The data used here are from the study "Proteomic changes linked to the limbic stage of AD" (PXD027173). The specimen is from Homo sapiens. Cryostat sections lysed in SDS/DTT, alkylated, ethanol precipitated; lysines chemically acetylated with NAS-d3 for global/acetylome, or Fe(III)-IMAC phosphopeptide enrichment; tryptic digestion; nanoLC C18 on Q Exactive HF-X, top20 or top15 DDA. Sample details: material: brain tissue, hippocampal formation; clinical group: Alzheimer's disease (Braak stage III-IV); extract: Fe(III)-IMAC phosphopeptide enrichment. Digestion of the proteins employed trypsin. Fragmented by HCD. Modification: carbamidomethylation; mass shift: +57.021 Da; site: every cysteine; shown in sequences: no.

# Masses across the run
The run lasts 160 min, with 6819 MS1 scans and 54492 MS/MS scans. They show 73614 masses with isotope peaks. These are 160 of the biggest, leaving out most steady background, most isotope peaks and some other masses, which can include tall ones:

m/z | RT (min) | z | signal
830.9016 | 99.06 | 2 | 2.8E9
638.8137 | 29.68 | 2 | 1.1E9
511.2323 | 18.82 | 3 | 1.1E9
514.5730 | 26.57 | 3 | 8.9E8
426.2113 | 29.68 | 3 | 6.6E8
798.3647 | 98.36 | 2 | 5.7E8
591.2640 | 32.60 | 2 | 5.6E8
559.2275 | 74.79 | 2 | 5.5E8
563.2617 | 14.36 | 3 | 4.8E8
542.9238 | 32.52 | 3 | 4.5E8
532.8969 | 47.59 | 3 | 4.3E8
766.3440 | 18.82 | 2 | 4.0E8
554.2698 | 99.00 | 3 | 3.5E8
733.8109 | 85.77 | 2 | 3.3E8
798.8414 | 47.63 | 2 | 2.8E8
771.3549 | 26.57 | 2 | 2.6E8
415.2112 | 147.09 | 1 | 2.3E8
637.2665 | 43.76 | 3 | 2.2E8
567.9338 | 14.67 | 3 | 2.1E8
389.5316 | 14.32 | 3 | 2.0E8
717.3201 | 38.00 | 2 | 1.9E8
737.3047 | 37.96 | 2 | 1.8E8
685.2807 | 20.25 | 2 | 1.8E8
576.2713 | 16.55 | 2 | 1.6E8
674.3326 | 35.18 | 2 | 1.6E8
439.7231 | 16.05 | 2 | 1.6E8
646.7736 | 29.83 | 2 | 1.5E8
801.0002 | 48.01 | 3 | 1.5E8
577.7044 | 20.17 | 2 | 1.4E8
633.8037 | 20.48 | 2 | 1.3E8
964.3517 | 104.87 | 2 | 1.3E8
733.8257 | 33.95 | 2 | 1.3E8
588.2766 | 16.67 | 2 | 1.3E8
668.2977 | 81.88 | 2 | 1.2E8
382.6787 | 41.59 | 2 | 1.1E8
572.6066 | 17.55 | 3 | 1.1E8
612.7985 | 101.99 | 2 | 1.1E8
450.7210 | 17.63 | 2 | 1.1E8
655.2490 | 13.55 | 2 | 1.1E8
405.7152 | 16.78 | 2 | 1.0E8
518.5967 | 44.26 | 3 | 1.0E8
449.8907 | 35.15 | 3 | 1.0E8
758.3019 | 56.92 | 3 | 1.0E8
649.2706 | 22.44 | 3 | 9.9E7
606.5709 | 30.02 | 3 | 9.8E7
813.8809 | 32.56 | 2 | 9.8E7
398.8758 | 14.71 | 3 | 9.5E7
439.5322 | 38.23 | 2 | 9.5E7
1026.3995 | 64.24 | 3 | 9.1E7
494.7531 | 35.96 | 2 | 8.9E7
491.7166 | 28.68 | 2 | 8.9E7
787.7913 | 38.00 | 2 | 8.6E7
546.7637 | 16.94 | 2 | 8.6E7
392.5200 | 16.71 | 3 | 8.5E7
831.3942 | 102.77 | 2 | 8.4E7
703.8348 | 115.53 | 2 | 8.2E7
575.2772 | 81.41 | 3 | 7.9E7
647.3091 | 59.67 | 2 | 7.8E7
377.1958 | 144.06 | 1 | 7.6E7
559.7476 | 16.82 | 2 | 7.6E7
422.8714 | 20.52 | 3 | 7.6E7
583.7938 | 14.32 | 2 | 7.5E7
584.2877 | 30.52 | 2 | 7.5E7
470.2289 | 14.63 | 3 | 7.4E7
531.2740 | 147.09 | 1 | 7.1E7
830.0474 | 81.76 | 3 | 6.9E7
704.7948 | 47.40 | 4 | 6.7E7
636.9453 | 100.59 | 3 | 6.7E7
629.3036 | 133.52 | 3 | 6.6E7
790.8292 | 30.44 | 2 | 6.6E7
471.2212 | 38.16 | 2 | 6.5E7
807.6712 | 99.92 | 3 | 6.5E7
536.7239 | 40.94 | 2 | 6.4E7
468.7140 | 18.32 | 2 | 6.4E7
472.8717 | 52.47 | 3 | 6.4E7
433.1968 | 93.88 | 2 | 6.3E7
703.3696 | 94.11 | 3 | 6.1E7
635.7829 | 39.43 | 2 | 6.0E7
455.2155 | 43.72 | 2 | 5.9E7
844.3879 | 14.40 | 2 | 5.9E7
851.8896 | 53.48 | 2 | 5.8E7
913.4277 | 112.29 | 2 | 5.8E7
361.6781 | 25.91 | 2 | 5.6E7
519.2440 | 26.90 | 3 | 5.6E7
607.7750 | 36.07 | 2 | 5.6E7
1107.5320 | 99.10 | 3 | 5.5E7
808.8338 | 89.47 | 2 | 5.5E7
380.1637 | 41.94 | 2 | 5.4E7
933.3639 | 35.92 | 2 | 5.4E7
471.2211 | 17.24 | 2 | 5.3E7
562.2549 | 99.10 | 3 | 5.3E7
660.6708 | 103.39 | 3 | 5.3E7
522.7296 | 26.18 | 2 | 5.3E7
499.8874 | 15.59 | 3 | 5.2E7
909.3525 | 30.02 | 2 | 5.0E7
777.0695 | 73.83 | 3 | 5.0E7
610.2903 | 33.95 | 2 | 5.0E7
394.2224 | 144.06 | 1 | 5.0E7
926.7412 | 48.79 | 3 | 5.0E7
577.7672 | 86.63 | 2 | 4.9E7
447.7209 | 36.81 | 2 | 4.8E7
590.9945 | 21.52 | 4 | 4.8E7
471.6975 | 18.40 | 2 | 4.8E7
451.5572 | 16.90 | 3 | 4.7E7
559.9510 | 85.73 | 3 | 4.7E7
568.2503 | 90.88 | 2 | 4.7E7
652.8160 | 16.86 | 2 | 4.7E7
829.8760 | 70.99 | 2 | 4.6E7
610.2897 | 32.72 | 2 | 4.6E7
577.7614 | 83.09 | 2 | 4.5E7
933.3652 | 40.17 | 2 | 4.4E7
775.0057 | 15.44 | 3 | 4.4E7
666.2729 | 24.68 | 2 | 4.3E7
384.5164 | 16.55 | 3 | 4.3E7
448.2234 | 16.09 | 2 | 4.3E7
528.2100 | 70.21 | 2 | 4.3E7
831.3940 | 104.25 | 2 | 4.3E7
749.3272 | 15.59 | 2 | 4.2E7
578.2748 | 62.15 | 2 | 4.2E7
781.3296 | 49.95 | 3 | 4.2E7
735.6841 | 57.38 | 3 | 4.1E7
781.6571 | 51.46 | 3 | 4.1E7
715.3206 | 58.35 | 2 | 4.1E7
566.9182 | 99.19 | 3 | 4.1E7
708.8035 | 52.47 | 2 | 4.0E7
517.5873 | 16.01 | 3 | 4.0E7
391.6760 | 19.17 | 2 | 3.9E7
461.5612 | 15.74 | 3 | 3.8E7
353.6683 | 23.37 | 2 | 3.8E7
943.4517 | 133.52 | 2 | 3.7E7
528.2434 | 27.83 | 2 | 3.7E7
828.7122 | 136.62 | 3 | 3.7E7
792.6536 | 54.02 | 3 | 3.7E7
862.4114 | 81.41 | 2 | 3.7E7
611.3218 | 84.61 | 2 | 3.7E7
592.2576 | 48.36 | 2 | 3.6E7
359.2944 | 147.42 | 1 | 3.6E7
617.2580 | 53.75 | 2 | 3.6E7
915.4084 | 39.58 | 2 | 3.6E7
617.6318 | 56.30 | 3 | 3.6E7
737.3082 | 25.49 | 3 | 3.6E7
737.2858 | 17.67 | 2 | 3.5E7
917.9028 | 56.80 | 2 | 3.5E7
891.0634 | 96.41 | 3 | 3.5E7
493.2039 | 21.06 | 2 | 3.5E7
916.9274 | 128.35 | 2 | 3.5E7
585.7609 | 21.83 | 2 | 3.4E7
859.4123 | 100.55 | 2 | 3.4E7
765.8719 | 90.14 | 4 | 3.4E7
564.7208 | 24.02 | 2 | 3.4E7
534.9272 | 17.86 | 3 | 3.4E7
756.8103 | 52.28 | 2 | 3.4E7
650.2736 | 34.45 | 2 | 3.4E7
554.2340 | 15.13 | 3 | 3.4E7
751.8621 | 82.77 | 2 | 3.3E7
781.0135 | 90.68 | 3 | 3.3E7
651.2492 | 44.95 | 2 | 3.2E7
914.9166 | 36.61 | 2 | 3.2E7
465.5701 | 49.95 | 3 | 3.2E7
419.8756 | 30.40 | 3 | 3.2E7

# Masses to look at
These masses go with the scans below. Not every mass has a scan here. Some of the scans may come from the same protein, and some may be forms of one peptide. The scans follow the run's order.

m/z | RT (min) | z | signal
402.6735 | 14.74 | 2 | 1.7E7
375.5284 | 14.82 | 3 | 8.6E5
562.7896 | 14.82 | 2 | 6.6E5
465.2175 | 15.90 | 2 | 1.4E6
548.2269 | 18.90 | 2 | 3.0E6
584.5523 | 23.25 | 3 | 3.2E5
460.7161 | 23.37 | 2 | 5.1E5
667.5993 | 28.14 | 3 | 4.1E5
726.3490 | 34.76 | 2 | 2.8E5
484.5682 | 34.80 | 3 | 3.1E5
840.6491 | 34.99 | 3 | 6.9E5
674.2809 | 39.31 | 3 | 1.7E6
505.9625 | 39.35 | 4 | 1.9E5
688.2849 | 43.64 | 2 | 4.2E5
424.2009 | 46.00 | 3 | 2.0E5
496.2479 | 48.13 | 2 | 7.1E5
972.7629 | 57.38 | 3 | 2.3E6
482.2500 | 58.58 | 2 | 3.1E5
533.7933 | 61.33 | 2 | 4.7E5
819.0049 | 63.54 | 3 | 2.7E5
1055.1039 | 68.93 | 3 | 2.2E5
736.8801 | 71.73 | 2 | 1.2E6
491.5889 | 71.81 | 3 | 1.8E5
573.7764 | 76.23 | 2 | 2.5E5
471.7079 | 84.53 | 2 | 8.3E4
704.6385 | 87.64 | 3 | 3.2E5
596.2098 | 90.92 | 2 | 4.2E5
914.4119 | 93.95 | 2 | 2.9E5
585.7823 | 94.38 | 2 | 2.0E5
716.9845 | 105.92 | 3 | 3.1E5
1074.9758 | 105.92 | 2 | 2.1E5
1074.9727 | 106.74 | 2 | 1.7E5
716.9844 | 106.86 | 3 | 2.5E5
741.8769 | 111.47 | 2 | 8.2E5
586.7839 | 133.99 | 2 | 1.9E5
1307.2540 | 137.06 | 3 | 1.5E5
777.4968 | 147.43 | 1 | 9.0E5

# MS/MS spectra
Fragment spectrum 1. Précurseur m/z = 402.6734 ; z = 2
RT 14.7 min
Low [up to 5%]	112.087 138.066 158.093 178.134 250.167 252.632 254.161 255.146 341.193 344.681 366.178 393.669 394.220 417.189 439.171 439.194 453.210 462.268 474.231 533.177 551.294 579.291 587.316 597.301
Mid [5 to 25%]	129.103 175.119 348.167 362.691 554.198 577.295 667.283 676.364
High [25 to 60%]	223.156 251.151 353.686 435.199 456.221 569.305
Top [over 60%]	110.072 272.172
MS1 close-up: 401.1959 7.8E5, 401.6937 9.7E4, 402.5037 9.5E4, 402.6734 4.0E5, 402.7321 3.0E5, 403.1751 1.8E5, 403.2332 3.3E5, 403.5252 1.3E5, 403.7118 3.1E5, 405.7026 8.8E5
Putative IDs: no reliable match

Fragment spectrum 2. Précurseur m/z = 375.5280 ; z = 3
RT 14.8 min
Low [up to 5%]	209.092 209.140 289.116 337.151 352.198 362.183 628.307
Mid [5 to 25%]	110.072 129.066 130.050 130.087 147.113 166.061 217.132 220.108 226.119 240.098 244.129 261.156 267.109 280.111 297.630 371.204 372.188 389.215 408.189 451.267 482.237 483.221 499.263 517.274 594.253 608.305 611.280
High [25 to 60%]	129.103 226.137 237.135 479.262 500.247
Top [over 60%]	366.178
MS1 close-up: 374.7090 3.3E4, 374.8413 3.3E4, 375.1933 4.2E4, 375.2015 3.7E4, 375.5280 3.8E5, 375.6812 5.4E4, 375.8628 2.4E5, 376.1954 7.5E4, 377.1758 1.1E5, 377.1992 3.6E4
Putative IDs:
#1 VHELEQQNK: 0.99
Peak annotations: 110.072 imm H | 129.103 y1-H2O | 130.087 y1-NH3 | 147.113 y1 | 209.140 a2 | 237.135 b2 | 244.129 y2-NH3 | 261.156 y2 | 267.109 internal-HE | 366.178 b3 | 371.204 y3-H2O | 372.188 y3-NH3 | 389.215 y3 | 451.267 a4 | 479.262 b4 | 499.263 y4-H2O | 500.247 y4-NH3 | 517.274 y4 | 608.305 b5 | 628.307 y5-H2O

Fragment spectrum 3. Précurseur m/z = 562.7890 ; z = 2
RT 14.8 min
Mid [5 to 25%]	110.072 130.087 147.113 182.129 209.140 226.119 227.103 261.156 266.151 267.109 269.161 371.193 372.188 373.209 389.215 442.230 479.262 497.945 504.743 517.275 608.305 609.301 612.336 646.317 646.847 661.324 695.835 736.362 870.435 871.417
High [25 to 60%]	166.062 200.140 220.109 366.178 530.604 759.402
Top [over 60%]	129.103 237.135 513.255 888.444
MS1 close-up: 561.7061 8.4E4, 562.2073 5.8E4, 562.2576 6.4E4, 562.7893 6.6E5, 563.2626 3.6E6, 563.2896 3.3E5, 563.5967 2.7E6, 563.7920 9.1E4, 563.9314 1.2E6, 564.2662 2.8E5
Same neutral mass as scan 2, at another charge and at about the same time. The peaks in common include scan 2's b2, b3, b4, b5, y1, y2, y3 and y4.
Putative IDs:
#1 VHELEQQNK: 0.99
Peak annotations: 110.072 imm H | 129.103 y1-H2O | 130.087 y1-NH3 | 147.113 y1 | 209.140 a2 | 237.135 b2 | 261.156 y2 | 267.109 internal-HE | 366.178 b3 | 371.193 internal-LEQ | 372.188 y3-NH3 | 389.215 y3 | 479.262 b4 | 504.743 y8-NH3++ | 513.255 y8++ | 517.275 y4 | 608.305 b5 | 646.317 y5 | 736.362 b6 | 759.402 y6 | 870.435 y7-H2O | 871.417 y7-NH3 | 888.444 y7

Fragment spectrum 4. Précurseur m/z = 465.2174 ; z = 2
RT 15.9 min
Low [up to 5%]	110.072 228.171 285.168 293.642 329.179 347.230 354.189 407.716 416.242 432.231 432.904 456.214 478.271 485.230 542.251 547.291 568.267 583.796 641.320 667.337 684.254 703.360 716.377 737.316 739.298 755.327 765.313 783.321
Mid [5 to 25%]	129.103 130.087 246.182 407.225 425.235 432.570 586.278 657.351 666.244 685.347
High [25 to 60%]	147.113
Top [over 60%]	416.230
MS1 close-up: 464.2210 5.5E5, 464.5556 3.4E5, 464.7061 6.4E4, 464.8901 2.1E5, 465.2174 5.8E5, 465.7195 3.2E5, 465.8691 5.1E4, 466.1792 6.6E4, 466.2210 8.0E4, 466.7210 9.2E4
Putative IDs:
#1 RQS[+79.9663]MTVK: 0.99
Peak annotations: 129.103 y1-H2O | 130.087 y1-NH3 | 147.113 y1 | 228.171 y2-H2O | 246.182 y2 | 285.168 b2 | 293.642 b5-H3PO4++ | 347.230 y3 | 354.189 b3-H3PO4 | 416.230 parent-H3PO4++ | 456.214 parent-H2O++ | 478.271 y4 | 485.230 b4-H3PO4 | 547.291 y5-H3PO4 | 586.278 b5-H3PO4 | 666.244 b5-H2O | 684.254 b5 | 685.347 b6-H3PO4 | 755.327 a6 | 765.313 b6-H2O | 783.321 b6

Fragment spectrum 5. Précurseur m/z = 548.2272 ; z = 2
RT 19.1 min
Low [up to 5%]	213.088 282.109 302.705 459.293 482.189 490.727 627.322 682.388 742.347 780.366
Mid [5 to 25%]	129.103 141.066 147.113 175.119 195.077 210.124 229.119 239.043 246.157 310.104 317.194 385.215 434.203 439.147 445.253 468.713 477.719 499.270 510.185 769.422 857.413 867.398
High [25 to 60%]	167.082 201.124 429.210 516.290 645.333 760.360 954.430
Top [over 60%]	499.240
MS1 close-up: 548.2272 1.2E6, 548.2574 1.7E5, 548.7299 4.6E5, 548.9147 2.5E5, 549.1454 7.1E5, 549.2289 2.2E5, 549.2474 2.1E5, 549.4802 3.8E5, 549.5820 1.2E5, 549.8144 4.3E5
Putative IDs:
#1 AS[+79.9663]PDEAQAAR: 0.99
Peak annotations: 141.066 b2-H3PO4 | 175.119 y1 | 213.088 internal-PD | 239.043 b2 | 246.157 y2 | 317.194 y3 | 429.210 y8++ | 445.253 y4 | 482.189 b5-H3PO4 | 499.240 parent-H3PO4++ | 516.290 y5 | 627.322 y6-H2O | 645.333 y6 | 742.347 y7-H2O | 760.360 y7 | 857.413 y8

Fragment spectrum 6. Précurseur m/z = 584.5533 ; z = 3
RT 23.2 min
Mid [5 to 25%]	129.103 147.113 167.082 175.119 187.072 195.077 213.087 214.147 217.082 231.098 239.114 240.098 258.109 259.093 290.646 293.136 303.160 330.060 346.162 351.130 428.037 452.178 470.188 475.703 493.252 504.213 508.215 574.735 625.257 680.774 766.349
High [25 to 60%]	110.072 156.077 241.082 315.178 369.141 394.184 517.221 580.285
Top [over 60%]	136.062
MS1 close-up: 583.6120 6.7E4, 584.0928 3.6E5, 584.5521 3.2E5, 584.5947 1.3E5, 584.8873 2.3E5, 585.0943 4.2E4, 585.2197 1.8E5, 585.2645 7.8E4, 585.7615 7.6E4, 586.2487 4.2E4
Putative IDs:
#1 EEQTDTS[+79.9663]DGESVTHH: 0.90
Peak annotations: 110.072 imm H | 156.077 y1 | 187.072 internal-GE | 217.082 internal-TD | 231.098 a2 | 239.114 internal-TH | 240.098 internal-EQ-H2O | 241.082 b2-H2O | 258.109 internal-EQ | 259.093 b2 | 290.646 y5++ | 293.136 y2 | 346.162 y6-H2O++ | 369.141 b3-H2O | 394.184 y3 | 470.188 b4-H2O | 475.703 y9-H3PO4++ | 493.252 y4 | 580.285 y5 | 766.349 y7

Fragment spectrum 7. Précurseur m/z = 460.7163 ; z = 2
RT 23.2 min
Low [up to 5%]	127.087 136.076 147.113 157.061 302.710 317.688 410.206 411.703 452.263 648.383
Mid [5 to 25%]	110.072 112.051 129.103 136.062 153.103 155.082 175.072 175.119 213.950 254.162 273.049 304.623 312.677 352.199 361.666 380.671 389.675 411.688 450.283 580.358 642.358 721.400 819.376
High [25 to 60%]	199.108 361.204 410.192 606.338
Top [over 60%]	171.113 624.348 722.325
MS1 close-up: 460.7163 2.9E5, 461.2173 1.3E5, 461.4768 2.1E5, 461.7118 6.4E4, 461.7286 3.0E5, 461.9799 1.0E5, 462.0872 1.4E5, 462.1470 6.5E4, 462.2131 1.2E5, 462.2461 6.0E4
Putative IDs:
#1 TPPRPVS[+79.9663]S: 0.90
#2 TPPRPVSS[+79.9663]: 0.05
Localization is not certain.
Peak annotations (first sequence): 171.113 a2 | 175.072 y2-H3PO4 | 199.108 b2 | 254.162 internal-PR | 273.049 y2 | 304.623 y5-NH3++ | 312.677 y6-H3PO4++ | 361.204 y7-H3PO4++ | 361.666 y6++ | 410.192 y7++ | 450.283 internal-PRPV | 452.263 b4 | 624.348 y6-H3PO4 | 648.383 b6 | 721.400 y7-H3PO4 | 722.325 y6 | 819.376 y7

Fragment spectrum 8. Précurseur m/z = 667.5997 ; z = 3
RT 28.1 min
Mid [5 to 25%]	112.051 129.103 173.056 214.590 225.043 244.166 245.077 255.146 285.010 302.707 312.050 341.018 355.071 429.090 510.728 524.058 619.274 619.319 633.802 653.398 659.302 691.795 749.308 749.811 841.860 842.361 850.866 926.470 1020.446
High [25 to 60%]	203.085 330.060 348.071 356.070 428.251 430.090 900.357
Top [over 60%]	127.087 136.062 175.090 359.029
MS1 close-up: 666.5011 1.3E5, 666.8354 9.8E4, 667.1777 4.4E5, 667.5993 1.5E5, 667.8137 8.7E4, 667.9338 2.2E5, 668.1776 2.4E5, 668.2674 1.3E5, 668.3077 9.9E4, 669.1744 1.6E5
Putative IDs:
#1 AMGDEDSGDSDTS[+79.9663]PKPSPK: 0.60
#2 AMGDEDSGDS[+79.9663]DTSPKPSPK: 0.10
#3 AMGDEDS[+79.9663]GDSDTSPKPSPK: 0.10
#4 AMGDEDSGDSDT[+79.9663]SPKPSPK: 0.05
Localization is not certain.
Peak annotations (first sequence): 129.103 y1-H2O | 175.090 a2 | 203.085 b2 | 244.166 y2 | 428.251 y4 | 653.398 y6 | 691.795 y13++ | 749.308 y14++ | 749.811 y14++ iso1 | 850.866 y17-H3PO4++

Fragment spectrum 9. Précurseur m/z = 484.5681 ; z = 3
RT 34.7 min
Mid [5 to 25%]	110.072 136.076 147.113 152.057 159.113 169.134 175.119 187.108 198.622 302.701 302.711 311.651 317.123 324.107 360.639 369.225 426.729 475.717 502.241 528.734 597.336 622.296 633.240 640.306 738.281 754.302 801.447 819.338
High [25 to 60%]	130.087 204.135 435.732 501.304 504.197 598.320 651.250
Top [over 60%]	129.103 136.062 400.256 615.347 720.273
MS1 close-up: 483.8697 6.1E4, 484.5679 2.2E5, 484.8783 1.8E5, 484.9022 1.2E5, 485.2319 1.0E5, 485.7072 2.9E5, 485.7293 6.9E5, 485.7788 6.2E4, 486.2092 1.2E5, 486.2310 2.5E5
Putative IDs:
#1 RS[+79.9663]PTESVNTPVGK: 0.99
Peak annotations: 129.103 y1-H2O | 130.087 y1-NH3 | 147.113 y1 | 187.108 y2-NH3 | 204.135 y2 | 317.123 b5-H2O++ | 324.107 b2 | 360.639 b6-H2O++ | 400.256 y4 | 501.304 y5 | 504.197 b4-H2O | 597.336 y6-H2O | 598.320 y6-NH3 | 615.347 y6 | 633.240 b5-H2O | 640.306 b6-H3PO4 | 651.250 b5 | 720.273 b6-H2O | 738.281 b6 | 801.447 y8 | 819.338 b7-H2O

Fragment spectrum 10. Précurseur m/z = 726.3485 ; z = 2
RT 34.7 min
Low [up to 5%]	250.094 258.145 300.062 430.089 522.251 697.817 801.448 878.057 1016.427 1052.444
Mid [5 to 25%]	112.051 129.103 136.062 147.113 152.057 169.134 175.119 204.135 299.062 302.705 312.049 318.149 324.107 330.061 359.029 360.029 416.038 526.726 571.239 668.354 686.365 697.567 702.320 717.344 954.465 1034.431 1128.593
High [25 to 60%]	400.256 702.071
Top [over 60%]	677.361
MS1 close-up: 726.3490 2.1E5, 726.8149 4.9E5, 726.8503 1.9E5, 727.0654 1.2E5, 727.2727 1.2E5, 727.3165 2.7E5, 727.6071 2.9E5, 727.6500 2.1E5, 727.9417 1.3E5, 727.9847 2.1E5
The same neutral mass as scan 9, at another charge and at about the same time. Recurring here: that scan's b2, y1, y2, y4 and y8.
Putative IDs:
#1 RS[+79.9663]PTESVNTPVGK: 0.90
Peak annotations: 129.103 y1-H2O | 147.113 y1 | 204.135 y2 | 324.107 b2 | 400.256 y4 | 526.726 b9++ | 677.361 parent-H3PO4++ | 717.344 parent-H2O++ | 801.448 y8 | 954.465 b9-H3PO4 | 1034.431 b9-H2O | 1052.444 b9 | 1128.593 y11

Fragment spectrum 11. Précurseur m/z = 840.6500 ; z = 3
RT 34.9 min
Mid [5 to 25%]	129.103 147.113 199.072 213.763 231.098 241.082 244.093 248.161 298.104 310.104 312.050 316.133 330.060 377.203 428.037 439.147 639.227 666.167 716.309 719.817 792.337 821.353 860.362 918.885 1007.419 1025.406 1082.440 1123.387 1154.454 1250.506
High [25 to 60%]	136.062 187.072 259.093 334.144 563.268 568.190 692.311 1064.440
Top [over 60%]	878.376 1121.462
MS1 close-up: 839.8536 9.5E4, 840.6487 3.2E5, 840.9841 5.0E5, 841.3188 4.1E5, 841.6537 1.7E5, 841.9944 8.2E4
Putative IDs:
#1 EES[+79.9663]EEAKEEEEGGEGEEGEETK: 0.99
Peak annotations: 129.103 y1-H2O | 147.113 y1 | 187.072 internal-EG | 231.098 a2 | 241.082 b2-H2O | 244.093 internal-EGG | 248.161 y2 | 259.093 b2 | 377.203 y3 | 563.268 y5 | 666.167 b5-H2O | 692.311 y6 | 821.353 y7 | 860.362 y8-H2O | 878.376 y8 | 918.885 y17++ | 1007.419 y9 | 1064.440 y10 | 1082.440 y20-H3PO4++ | 1121.462 y11 | 1123.387 b9-H2O | 1250.506 y12

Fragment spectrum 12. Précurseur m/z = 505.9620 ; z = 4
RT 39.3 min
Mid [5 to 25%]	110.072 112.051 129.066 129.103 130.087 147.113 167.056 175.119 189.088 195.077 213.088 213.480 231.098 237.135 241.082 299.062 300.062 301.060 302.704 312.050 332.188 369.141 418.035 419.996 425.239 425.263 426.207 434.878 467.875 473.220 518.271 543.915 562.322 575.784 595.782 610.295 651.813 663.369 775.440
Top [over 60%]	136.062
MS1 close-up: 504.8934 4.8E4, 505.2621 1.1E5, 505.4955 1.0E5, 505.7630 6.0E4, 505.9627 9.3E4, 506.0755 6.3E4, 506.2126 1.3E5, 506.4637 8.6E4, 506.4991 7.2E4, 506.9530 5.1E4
Relative to scan 6, this peptide measures about 269.18 Da heavier. Shifted by that mass, divided by the ion's charge: scan 6's y1 to 425.263 (y3 here), y2 to 562.322 (y4 here), y3 to 663.369 (y5 here), y5++ to 425.239 (y7++ here).
Putative IDs:
#1 EEQTDTS[+79.9663]DGESVTHHIR: 0.90
Peak annotations: 110.072 imm H | 175.119 y1 | 231.098 a2 | 241.082 b2-H2O | 332.188 y5++ | 369.141 b3-H2O | 425.239 y7++ | 425.263 y3 | 518.271 y9++ | 562.322 y4 | 575.784 y10++ | 610.295 y11-H3PO4++ | 663.369 y5

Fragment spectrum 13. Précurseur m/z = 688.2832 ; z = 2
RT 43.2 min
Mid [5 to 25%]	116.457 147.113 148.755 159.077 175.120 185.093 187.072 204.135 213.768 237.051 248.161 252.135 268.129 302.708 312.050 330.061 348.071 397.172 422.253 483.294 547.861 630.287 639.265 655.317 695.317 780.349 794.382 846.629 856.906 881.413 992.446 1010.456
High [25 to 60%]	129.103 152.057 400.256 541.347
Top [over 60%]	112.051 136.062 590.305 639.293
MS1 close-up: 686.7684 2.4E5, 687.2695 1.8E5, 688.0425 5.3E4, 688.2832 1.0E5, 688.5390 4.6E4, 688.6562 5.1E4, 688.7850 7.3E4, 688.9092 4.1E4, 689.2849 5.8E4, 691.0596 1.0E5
Compared with scan 10, this peptide measures about 76.13 Da lighter. Shared peaks include scan 10's y1, y2 and y4.
Putative IDs:
#1 S[+79.9663]PTESVNT[+79.9663]PVGK: 0.75
#2 SPT[+79.9663]ESVNT[+79.9663]PVGK: 0.25
Localization is not certain.
Peak annotations (first sequence): 129.103 y1-H2O | 147.113 y1 | 204.135 y2 | 268.129 b3-H3PO4 | 397.172 b4-H3PO4 | 400.256 y4 | 483.294 y5-H3PO4 | 639.293 parent-H3PO4++ | 695.317 y6 | 794.382 y7 | 881.413 y8 | 992.446 y9-H2O | 1010.456 y9

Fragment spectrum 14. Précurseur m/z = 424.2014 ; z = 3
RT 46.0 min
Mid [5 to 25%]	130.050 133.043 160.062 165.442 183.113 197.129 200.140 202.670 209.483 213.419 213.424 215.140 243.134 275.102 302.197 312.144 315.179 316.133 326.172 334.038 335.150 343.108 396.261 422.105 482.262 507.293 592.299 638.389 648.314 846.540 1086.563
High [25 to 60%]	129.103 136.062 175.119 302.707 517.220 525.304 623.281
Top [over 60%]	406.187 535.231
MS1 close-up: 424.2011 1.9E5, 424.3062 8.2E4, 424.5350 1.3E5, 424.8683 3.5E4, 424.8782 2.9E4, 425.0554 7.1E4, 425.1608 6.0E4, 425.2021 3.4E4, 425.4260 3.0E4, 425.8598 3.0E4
Putative IDs:
#1 AKT[+79.9663]LEIEACR: 0.99
Peak annotations: 133.043 imm C(cam) | 175.119 y1 | 183.113 b2-NH3 | 200.140 b2 | 215.140 internal-LE-CO | 243.134 internal-LE | 312.144 b5++ | 335.150 y2 | 396.261 b4-H3PO4 | 406.187 y3 | 517.220 y4-H2O | 525.304 b5-H3PO4 | 535.231 y4 | 623.281 b5 | 638.389 b6-H3PO4 | 648.314 y5

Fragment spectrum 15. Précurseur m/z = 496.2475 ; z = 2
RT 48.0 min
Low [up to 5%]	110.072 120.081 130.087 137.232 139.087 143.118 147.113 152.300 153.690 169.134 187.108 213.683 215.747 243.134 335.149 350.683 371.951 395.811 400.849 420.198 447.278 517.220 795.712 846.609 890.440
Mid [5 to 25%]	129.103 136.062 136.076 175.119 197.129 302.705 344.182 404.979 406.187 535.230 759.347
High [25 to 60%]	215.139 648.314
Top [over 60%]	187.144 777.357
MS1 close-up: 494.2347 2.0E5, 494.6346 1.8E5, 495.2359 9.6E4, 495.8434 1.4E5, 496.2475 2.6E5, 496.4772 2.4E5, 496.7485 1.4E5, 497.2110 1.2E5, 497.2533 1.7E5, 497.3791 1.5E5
Against scan 14, this peptide measures about 279.10 Da lighter. Shared peaks include that scan's y1, y2, y3, y4 and y5. Shifted by that mass: scan 14's b5 to 344.182 (b3 here).
Putative IDs:
#1 TLEIEACR: 0.99
Peak annotations: 175.119 y1 | 187.144 a2 | 197.129 b2-H2O | 215.139 b2 | 243.134 internal-LE | 335.149 y2 | 344.182 b3 | 406.187 y3 | 517.220 y4-H2O | 535.230 y4 | 648.314 y5 | 759.347 y6-H2O | 777.357 y6 | 890.440 y7

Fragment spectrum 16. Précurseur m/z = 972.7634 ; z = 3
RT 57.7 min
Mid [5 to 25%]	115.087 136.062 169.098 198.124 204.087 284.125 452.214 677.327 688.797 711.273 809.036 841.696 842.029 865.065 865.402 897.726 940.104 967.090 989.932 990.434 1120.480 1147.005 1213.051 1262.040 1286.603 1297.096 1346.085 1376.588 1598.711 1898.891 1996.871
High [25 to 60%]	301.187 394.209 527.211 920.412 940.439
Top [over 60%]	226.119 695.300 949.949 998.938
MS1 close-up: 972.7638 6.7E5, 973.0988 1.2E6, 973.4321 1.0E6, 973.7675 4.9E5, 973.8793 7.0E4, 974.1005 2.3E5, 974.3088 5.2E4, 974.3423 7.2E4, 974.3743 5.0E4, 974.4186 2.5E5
Putative IDs:
#1 PQPAPADGADPPPAEEPEARPDGEGS[+79.9663]PGK: 0.90
Peak annotations: 169.098 internal-PA | 198.124 a2 | 226.119 b2 | 284.125 internal-PAD | 301.187 y3 | 394.209 b4 | 452.214 internal-PAPAD | 527.211 internal-PADGAD | 677.327 b7 | 688.797 y13++ | 711.273 y7 | 897.726 y27+++ | 920.412 b10 | 940.104 parent-H3PO4+++ | 940.439 parent-H3PO4+++ iso1 | 949.949 y19-H3PO4++ | 967.090 parent-NH3+++ | 989.932 y19-H2O++ | 990.434 y19-H2O++ iso1 | 998.938 y19++ | 1120.480 y22++ | 1213.051 y25-H3PO4++ | 1262.040 y25++ | 1297.096 y27-H3PO4++ | 1346.085 y27++ | 1376.588 y13 | 1898.891 y19-H3PO4 | 1996.871 y19

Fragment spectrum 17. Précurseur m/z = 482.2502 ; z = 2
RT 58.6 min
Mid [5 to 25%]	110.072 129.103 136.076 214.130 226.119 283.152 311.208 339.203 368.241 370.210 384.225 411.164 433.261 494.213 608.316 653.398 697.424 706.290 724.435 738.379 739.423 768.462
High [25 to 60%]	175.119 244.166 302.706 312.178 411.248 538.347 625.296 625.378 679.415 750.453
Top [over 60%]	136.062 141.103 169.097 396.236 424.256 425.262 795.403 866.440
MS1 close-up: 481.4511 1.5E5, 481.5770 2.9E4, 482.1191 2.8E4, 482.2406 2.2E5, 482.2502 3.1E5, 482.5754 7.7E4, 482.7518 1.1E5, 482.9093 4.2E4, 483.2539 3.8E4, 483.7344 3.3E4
Putative IDs:
#1 PAGLLTS[+79.9663]PK: 0.98
Peak annotations: 129.103 y1-H2O | 141.103 a2 | 169.097 b2 | 226.119 b3 | 244.166 y2 | 311.208 a4 | 339.203 b4 | 411.164 y3 | 433.261 parent-H3PO4++ | 625.296 y5 | 697.424 y7-H3PO4 | 738.379 y6 | 768.462 y8-H3PO4 | 795.403 y7 | 866.440 y8

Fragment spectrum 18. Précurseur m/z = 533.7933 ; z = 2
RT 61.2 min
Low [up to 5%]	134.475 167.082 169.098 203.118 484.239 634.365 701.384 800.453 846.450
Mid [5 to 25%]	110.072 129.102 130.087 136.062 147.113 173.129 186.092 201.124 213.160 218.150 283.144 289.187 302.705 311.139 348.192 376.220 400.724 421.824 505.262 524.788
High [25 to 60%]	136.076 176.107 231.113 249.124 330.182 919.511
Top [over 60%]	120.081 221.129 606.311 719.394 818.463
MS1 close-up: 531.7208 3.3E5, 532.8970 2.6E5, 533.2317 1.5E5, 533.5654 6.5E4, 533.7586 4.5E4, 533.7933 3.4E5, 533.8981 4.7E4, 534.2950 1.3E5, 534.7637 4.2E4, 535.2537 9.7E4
Putative IDs:
#1 FTVLTESAAK: 0.99
Peak annotations: 120.081 imm F | 129.102 y1-H2O | 130.087 y1-NH3 | 147.113 y1 | 201.124 y2-NH3 | 213.160 internal-VL | 218.150 y2 | 221.129 a2 | 231.113 b2-H2O | 249.124 b2 | 289.187 y3 | 330.182 b3-H2O | 348.192 b3 | 376.220 y4 | 505.262 y5 | 524.788 parent-H2O++ | 606.311 y6 | 701.384 y7-H2O | 719.394 y7 | 800.453 y8-H2O | 818.463 y8 | 919.511 y9

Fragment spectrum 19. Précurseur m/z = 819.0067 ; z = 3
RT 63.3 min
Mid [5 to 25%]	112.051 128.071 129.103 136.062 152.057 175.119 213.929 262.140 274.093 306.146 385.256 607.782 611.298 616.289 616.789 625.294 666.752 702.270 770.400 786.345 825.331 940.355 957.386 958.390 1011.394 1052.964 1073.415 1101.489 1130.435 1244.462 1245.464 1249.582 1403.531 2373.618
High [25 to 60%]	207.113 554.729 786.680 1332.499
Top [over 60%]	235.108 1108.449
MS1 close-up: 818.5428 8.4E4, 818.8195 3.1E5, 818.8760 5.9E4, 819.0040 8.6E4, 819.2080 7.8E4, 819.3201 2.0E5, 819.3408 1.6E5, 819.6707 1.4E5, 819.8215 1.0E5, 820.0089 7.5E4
Putative IDs:
#1 SS[+79.9663]PSTVIHGANSEPADSTEMDDK: 0.30
#2 S[+79.9663]SPSTVIHGANSEPADSTEMDDK: 0.10
#3 SSPS[+79.9663]TVIHGANSEPADSTEMDDK: 0.10
#4 SSPSTVIHGANS[+79.9663]EPADSTEMDDK: 0.05
#5 other: 0.45
Localization is not certain.
Peak annotations (first sequence): 129.103 y1-H2O | 262.140 y2 | 554.729 y10++ | 625.294 b13-H3PO4++ | 786.345 parent-H3PO4+++ | 786.680 parent-H3PO4+++ iso1 | 825.331 y7 | 940.355 y8 | 1011.394 y9 | 1108.449 y10 | 1249.582 b13-H3PO4

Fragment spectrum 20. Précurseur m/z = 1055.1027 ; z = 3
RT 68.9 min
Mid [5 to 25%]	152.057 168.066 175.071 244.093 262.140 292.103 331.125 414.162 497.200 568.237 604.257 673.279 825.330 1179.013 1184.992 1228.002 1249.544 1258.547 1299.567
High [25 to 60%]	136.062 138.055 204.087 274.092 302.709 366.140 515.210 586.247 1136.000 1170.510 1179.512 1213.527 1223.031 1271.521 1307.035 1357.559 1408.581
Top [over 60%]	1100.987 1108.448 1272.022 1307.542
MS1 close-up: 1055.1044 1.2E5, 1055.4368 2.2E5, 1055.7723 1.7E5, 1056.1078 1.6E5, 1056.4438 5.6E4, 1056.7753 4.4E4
Putative IDs:
#1 SSSSTTASSS[+79.9663]PSTVIHGANSEPADSTEMDDK: 0.80
#2 SSSSTTASS[+79.9663]SPSTVIHGANSEPADSTEMDDK: 0.10
#3 other: 0.10
Localization is not certain.
Peak annotations (first sequence): 175.071 b2 | 244.093 b3-H2O | 262.140 y2 | 331.125 b4-H2O | 497.200 y9-H2O++ | 604.257 b7-H2O | 825.330 y7 | 1100.987 y21++ | 1108.448 y10 | 1179.013 y23-H3PO4++ | 1179.512 y23-H3PO4++ iso1 | 1228.002 y23++ | 1249.544 b14-H3PO4 | 1271.521 y24++ | 1272.022 y24++ iso1 | 1307.035 y25++ | 1307.542 y25++ iso1 | 1357.559 y26++

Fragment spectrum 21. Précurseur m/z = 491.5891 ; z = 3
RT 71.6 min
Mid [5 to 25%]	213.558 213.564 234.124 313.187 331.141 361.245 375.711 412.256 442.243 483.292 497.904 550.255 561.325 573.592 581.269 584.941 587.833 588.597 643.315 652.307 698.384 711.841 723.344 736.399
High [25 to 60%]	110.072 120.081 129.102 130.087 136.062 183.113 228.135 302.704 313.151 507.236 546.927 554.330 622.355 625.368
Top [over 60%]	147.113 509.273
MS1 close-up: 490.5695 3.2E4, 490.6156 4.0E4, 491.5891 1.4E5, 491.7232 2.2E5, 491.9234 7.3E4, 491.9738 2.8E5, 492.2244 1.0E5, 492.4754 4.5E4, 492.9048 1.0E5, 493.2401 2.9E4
Putative IDs:
#1 PQSPVIQAAAVS[+79.9663]PK: 0.99
Peak annotations: 129.102 y1-H2O | 130.087 y1-NH3 | 147.113 y1 | 313.151 b3 | 313.187 y3-H3PO4 | 412.256 y4-H3PO4 | 483.292 y5-H3PO4 | 509.273 b5 | 554.330 y6-H3PO4 | 581.269 y5 | 622.355 b6 | 625.368 y7-H3PO4 | 652.307 y6 | 723.344 y7

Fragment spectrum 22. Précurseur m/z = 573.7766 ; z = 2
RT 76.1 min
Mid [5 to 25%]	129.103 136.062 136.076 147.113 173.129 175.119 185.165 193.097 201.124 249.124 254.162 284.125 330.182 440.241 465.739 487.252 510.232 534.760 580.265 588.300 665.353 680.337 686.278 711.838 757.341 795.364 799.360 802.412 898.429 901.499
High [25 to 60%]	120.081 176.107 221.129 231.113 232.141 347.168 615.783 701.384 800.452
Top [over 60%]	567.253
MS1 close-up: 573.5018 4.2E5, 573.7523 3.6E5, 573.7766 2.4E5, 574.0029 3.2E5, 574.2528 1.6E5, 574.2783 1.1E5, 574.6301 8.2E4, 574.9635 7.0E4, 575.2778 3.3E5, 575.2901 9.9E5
Compared with scan 18, this peptide measures about 79.97 Da heavier. Recurring here: scan 18's b2 and y1. Moved by the same mass: scan 18's y6 to 686.278, y7 to 799.360, y8 to 898.429.
Putative IDs:
#1 FTVLTES[+79.9663]AAK: 0.90
#2 FTVLT[+79.9663]ESAAK: 0.05
Localization is not certain.
Peak annotations (first sequence): 120.081 imm F | 129.103 y1-H2O | 147.113 y1 | 201.124 y2-NH3 | 221.129 a2 | 231.113 b2-H2O | 249.124 b2 | 330.182 b3-H2O | 487.252 y5-H3PO4 | 588.300 y6-H3PO4 | 686.278 y6 | 701.384 y7-H3PO4 | 799.360 y7 | 800.452 y8-H3PO4 | 898.429 y8 | 901.499 y9-H3PO4

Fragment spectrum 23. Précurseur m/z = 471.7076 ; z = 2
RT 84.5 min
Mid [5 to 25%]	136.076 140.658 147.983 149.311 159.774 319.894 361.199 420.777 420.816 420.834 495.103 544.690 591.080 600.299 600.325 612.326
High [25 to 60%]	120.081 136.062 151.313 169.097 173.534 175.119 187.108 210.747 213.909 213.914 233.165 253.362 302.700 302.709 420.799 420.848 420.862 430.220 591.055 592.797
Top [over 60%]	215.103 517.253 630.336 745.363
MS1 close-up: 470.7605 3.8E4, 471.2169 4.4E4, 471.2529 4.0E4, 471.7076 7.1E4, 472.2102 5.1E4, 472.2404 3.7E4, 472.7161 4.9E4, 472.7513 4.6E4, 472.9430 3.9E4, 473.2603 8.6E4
Putative IDs:
#1 VDLSS[+79.9663]WR: 0.90
#2 VDLS[+79.9663]SWR: 0.05
Localization is not certain.
Peak annotations (first sequence): 175.119 y1 | 187.108 a2 | 215.103 b2 | 361.199 y2 | 430.220 y3-H3PO4 | 517.253 y4-H3PO4 | 630.336 y5-H3PO4 | 745.363 y6-H3PO4

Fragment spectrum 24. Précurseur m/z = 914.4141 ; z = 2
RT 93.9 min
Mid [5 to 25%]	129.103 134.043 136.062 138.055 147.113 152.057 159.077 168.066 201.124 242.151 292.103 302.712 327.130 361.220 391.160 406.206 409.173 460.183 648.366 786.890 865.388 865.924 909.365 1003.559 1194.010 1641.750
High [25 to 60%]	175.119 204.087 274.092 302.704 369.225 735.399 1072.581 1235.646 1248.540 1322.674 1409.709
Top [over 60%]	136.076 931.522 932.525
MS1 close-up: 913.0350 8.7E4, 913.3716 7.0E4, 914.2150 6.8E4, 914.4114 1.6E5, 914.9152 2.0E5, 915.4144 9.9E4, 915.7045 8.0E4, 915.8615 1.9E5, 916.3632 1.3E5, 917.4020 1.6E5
Putative IDs:
#1 SAYSSYS[+79.9663]APVSSSLSVR: 0.55
#2 SAYSS[+79.9663]YSAPVSSSLSVR: 0.20
#3 SAYSSY[+79.9663]SAPVSSSLSVR: 0.10
#4 other: 0.15
Localization is not certain.
Peak annotations (first sequence): 136.076 imm Y | 159.077 b2 | 175.119 y1 | 361.220 y3 | 391.160 b4-H2O | 409.173 b4 | 648.366 y6 | 735.399 y7 | 931.522 y9 | 932.525 y9 iso1

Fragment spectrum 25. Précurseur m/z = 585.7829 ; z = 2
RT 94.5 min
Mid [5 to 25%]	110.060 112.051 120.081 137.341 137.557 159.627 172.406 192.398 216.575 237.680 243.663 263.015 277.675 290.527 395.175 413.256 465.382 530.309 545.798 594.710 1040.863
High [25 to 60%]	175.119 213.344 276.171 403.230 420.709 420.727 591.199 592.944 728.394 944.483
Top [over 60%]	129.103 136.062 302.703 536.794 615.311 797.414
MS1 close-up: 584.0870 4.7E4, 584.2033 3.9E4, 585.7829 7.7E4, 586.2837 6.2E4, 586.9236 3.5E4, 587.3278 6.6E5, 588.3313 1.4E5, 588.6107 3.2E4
Putative IDs:
#1 KFS[+79.9663]IPDLDR: 0.99
Peak annotations: 120.081 imm F | 175.119 y1 | 276.171 b2 | 403.230 y3 | 536.794 parent-H3PO4++ | 615.311 y5 | 728.394 y6 | 797.414 y7-H3PO4 | 944.483 y8-H3PO4

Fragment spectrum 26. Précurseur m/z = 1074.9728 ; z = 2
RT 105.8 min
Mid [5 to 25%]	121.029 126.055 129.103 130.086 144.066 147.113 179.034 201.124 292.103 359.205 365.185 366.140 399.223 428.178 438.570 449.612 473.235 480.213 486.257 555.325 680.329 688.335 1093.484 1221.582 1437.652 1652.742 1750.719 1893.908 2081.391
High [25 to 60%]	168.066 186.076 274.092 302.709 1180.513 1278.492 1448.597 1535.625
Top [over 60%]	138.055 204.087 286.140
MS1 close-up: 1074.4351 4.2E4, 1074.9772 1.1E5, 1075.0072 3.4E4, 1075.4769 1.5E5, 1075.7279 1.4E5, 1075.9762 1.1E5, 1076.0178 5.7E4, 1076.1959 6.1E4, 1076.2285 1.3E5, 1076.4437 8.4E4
Putative IDs:
#1 GDIISQSGLSNS[+79.9663]TESLDSMK: 0.50
#2 GDIISQSGLSNST[+79.9663]ESLDSMK: 0.40
Localization is not certain.
Peak annotations (first sequence): 129.103 y1-H2O | 130.086 y1-NH3 | 147.113 y1 | 201.124 internal-IS | 286.140 b3 | 365.185 y3 | 399.223 b4 | 480.213 y4 | 486.257 b5 | 680.329 y6 | 1093.484 y10-H3PO4 | 1180.513 y11-H3PO4 | 1278.492 y11 | 1437.652 y14-H3PO4 | 1448.597 y13 | 1535.625 y14 | 1652.742 y16-H3PO4 | 1750.719 y16

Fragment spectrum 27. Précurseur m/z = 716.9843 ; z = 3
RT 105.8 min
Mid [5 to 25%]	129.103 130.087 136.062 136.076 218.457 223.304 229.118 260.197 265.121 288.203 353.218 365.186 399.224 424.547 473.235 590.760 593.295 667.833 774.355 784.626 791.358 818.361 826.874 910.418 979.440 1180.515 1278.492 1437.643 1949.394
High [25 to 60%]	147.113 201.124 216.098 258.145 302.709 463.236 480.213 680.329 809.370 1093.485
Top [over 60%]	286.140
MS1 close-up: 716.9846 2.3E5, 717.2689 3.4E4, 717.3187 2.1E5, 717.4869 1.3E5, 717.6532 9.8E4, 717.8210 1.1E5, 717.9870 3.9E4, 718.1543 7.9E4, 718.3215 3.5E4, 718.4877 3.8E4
Putative IDs:
#1 GDIISQSGLSNS[+79.9663]TESLDSMK: 0.90
#2 GDIISQSGLS[+79.9663]NSTESLDSMK: 0.05
Localization is not certain.
Peak annotations (first sequence): 129.103 y1-H2O | 130.087 y1-NH3 | 147.113 y1 | 201.124 internal-IS | 216.098 internal-SQ | 229.118 internal-DI | 258.145 a3 | 286.140 b3 | 365.186 y3 | 399.224 b4 | 480.213 y4 | 590.760 y11-H3PO4++ | 593.295 y5 | 680.329 y6 | 791.358 y7-H2O | 809.370 y7 | 826.874 y16-H3PO4++ | 910.418 y8 | 979.440 y9-H3PO4 | 1093.485 y10-H3PO4 | 1180.515 y11-H3PO4 | 1278.492 y11 | 1437.643 y14-H3PO4

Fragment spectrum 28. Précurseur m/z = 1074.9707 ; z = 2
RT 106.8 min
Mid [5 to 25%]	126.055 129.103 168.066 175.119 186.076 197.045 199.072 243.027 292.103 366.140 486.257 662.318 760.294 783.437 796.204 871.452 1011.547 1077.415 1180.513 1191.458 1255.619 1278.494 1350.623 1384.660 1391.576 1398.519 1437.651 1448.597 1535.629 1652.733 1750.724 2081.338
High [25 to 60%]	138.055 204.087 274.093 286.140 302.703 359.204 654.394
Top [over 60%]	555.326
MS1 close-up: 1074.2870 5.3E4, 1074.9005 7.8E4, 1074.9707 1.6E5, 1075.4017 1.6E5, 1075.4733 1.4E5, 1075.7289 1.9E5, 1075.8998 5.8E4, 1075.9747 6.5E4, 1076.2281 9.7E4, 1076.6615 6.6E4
Putative IDs:
#1 GDIISQSGLSNSTESLDS[+79.9663]MK: 0.70
#2 GDIISQSGLSNSTES[+79.9663]LDSMK: 0.25
Localization is not certain.
Peak annotations (first sequence): 129.103 y1-H2O | 286.140 b3 | 486.257 b5 | 662.318 y6-H3PO4 | 760.294 y6 | 871.452 b9 | 1077.415 y9 | 1180.513 y11-H3PO4 | 1191.458 y10 | 1278.494 y11 | 1350.623 y13-H3PO4 | 1391.576 y12 | 1437.651 y14-H3PO4 | 1448.597 y13 | 1535.629 y14 | 1652.733 y16-H3PO4 | 1750.724 y16

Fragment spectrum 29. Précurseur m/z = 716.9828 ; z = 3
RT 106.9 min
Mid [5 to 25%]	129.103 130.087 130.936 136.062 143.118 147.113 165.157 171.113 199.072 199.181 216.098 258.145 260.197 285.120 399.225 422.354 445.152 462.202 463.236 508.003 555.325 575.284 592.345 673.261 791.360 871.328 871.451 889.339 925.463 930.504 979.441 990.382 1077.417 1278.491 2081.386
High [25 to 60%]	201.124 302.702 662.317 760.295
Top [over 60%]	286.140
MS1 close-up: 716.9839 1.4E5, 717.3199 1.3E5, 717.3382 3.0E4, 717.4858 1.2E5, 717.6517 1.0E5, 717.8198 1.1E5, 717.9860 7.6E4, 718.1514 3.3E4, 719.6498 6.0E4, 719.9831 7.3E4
The same precursor as scan 27. A modification may sit on another residue here, which would move the fragments between the two sites. The peaks in common include scan 27's b3, b4, y1 and y11.
Putative IDs:
#1 GDIISQSGLSNSTESLDS[+79.9663]MK: 0.99
Peak annotations: 129.103 y1-H2O | 130.087 y1-NH3 | 143.118 internal-GL-CO | 147.113 y1 | 171.113 internal-GL | 201.124 internal-IS | 216.098 internal-SQ | 258.145 a3 | 286.140 b3 | 399.225 b4 | 445.152 y3 | 462.202 y4-H3PO4 | 575.284 y5-H3PO4 | 662.317 y6-H3PO4 | 673.261 y5 | 760.295 y6 | 791.360 y7-H3PO4 | 871.328 y7-H2O | 871.451 b9 | 889.339 y7 | 979.441 y9-H3PO4 | 990.382 y8 | 1077.417 y9 | 1278.491 y11

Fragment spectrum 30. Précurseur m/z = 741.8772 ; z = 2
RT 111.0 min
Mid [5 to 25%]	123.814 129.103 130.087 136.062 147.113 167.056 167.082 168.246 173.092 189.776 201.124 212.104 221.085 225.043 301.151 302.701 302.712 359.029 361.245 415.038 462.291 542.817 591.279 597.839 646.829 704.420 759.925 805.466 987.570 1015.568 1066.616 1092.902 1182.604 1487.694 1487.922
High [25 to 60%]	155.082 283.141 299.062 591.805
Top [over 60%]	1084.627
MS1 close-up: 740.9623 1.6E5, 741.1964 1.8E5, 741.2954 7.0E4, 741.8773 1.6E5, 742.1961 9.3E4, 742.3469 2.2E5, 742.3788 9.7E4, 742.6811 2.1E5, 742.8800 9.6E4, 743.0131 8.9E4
Putative IDs:
#1 ATQPS[+79.9663]LTELTTLK: 0.99
Peak annotations: 129.103 y1-H2O | 130.087 y1-NH3 | 147.113 y1 | 155.082 b2-H2O | 173.092 b2 | 283.141 b3-H2O | 301.151 b3 | 361.245 y3 | 462.291 y4 | 542.817 y10-H3PO4++ | 591.805 y10++ | 646.829 y11-H2O++ | 704.420 y6 | 805.466 y7 | 987.570 y9-H3PO4 | 1084.627 y10-H3PO4 | 1182.604 y10

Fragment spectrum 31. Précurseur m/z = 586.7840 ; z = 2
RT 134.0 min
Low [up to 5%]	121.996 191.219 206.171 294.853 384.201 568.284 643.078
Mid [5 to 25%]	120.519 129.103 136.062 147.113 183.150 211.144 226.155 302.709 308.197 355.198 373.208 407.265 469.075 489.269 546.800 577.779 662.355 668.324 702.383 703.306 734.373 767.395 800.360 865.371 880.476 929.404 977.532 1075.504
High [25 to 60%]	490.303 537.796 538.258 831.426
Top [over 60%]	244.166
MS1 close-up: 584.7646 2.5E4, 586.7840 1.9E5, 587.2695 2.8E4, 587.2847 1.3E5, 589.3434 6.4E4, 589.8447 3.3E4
Putative IDs:
#1 PPLVT[+79.9663]PDEPK: 0.99
Peak annotations: 129.103 y1-H2O | 147.113 y1 | 183.150 internal-PL-CO | 211.144 internal-PL | 226.155 y2-H2O | 244.166 y2 | 308.197 b3 | 355.198 y3-H2O | 373.208 y3 | 384.201 y7-H3PO4++ | 407.265 b4 | 489.269 y9-H3PO4++ | 490.303 b5-H3PO4 | 537.796 parent-H3PO4++ | 538.258 y9++ | 577.779 parent-H2O++ | 668.324 y6-H3PO4 | 702.383 b7-H3PO4 | 703.306 internal-PLVT[+79.9663]PD | 767.395 y7-H3PO4 | 800.360 b7 | 831.426 b8-H3PO4 | 865.371 y7 | 880.476 y8-H3PO4 | 929.404 b8 | 977.532 y9-H3PO4 | 1075.504 y9

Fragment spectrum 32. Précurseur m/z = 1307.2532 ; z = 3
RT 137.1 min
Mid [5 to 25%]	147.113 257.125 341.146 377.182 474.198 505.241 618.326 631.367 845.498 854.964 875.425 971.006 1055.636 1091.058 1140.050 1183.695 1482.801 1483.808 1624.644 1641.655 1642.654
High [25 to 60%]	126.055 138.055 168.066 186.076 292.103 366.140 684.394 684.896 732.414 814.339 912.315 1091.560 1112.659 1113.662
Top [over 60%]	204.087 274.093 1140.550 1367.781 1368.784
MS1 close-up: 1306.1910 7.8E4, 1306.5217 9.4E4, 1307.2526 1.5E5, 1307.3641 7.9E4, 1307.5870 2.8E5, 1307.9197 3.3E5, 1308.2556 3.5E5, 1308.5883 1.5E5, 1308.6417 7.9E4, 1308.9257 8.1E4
Putative IDs:
#1 TFQQIQEEEDDDYPGSYS[+79.9663]PQDPSAGPLLTEELIK: 0.75
#2 TFQQIQEEEDDDYPGS[+79.9663]YSPQDPSAGPLLTEELIK: 0.15
Localization is not certain.
Peak annotations (first sequence): 147.113 y1 | 341.146 internal-PQD | 377.182 b3 | 505.241 b4 | 618.326 b5 | 631.367 y5 | 684.394 y13++ | 684.896 y13++ iso1 | 732.414 y6 | 845.498 y7 | 875.425 b7 | 1055.636 y9 | 1091.058 y21-H3PO4++ | 1112.659 y10 | 1113.662 y10 iso1 | 1140.050 y21++ | 1183.695 y11 | 1367.781 y13 | 1368.784 y13 iso1 | 1482.801 y14 | 1483.808 y14 iso1 | 1624.644 b13-NH3 | 1641.655 b13 | 1642.654 b13 iso1

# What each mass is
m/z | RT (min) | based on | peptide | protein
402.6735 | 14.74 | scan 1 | unassigned | -
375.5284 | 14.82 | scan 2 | VHELEQQNK | NEFL
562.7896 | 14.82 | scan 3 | VHELEQQNK | NEFL
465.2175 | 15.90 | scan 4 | RQS[+79.9663]MTVK | BCR
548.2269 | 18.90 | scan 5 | AS[+79.9663]PDEAQAAR | DLGAP1
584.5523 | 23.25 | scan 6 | EEQTDTS[+79.9663]DGESVTHH | GNL1
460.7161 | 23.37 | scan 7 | TPPRPVS[+79.9663]S (site uncertain) | MADD
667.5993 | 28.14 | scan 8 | AMGDEDSGDSDTS[+79.9663]PKPSPK (site uncertain) | DLGAP1
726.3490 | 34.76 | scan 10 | RS[+79.9663]PTESVNTPVGK | MADD
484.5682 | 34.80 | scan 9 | RS[+79.9663]PTESVNTPVGK | MADD
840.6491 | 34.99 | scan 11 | EES[+79.9663]EEAKEEEEGGEGEEGEETK | NEFL
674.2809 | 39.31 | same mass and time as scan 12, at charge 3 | EEQTDTS[+79.9663]DGESVTHHIR | GNL1
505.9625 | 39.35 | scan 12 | EEQTDTS[+79.9663]DGESVTHHIR | GNL1
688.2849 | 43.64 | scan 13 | S[+79.9663]PTESVNT[+79.9663]PVGK (site uncertain) | MADD
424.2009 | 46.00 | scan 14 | AKT[+79.9663]LEIEACR | NEFL
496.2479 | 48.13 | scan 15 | TLEIEACR | NEFL
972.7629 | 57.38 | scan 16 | PQPAPADGADPPPAEEPEARPDGEGS[+79.9663]PGK | BCR
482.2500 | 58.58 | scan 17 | PAGLLTS[+79.9663]PK | DLGAP1
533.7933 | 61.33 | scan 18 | FTVLTESAAK | NEFL
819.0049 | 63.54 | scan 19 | SS[+79.9663]PSTVIHGANSEPADSTEMDDK (only a guess) | MADD, if the peptide is right
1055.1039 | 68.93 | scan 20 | SSSSTTASSS[+79.9663]PSTVIHGANSEPADSTEMDDK (site uncertain) | MADD
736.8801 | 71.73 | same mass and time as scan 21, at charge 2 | PQSPVIQAAAVS[+79.9663]PK | ARFGEF2
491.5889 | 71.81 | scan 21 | PQSPVIQAAAVS[+79.9663]PK | ARFGEF2
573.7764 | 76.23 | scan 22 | FTVLTES[+79.9663]AAK (site uncertain) | NEFL
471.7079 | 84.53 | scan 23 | VDLSS[+79.9663]WR (site uncertain) | GNL1
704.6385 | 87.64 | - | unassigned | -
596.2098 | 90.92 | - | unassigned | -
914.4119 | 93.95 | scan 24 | SAYSSYS[+79.9663]APVSSSLSVR (site uncertain) | NEFL
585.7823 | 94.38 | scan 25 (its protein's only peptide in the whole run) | KFS[+79.9663]IPDLDR | DPCD (rests on one peptide)
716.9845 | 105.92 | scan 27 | GDIISQSGLSNS[+79.9663]TESLDSMK (site uncertain) | DLGAP1
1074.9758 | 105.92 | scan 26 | GDIISQSGLSNS[+79.9663]TESLDSMK (site uncertain) | DLGAP1
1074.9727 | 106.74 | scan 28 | GDIISQSGLSNSTESLDS[+79.9663]MK (site uncertain) | DLGAP1
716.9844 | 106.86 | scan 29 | GDIISQSGLSNSTESLDS[+79.9663]MK | DLGAP1
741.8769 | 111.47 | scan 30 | ATQPS[+79.9663]LTELTTLK | DLGAP1
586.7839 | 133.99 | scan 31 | PPLVT[+79.9663]PDEPK | USP5
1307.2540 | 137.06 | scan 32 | TFQQIQEEEDDDYPGSYS[+79.9663]PQDPSAGPLLTEELIK (site uncertain) | RPRD1B
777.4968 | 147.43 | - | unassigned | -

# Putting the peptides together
- Scans 2, 3, 11, 14, 15, 18, 22 and 24: 6 peptides of Neurofilament light polypeptide (NEFL, P07196). These scans cover residues 38-54, 108-116, 284-293, 314-323 and 500-521 of its 543 residues.
- Scans 4 and 16: 2 peptides of Breakpoint cluster region protein (BCR, P11274). These scans cover residues 97-125 and 696-702 of its 1271 residues.
- Scans 5, 8, 17, 26, 27, 28, 29 and 30: 5 peptides of Disks large-associated protein 1 (DLGAP1, O14490). These scans cover residues 168-177, 350-368, 379-391, 425-433 and 578-597 of its 977 residues.
- Scans 6, 12 and 23: 3 peptides of Guanine nucleotide-binding protein-like 1 (GNL1, P36915). These scans cover residues 45-61 and 302-308 of its 607 residues.
- Scans 7, 9, 10, 13 and 20: 4 peptides of MAP kinase-activating death domain protein (MADD, Q8WXG6). These scans cover residues 700-730, 1058-1070 and 1640-1647 of its 1647 residues. Scan 19 may belong here too.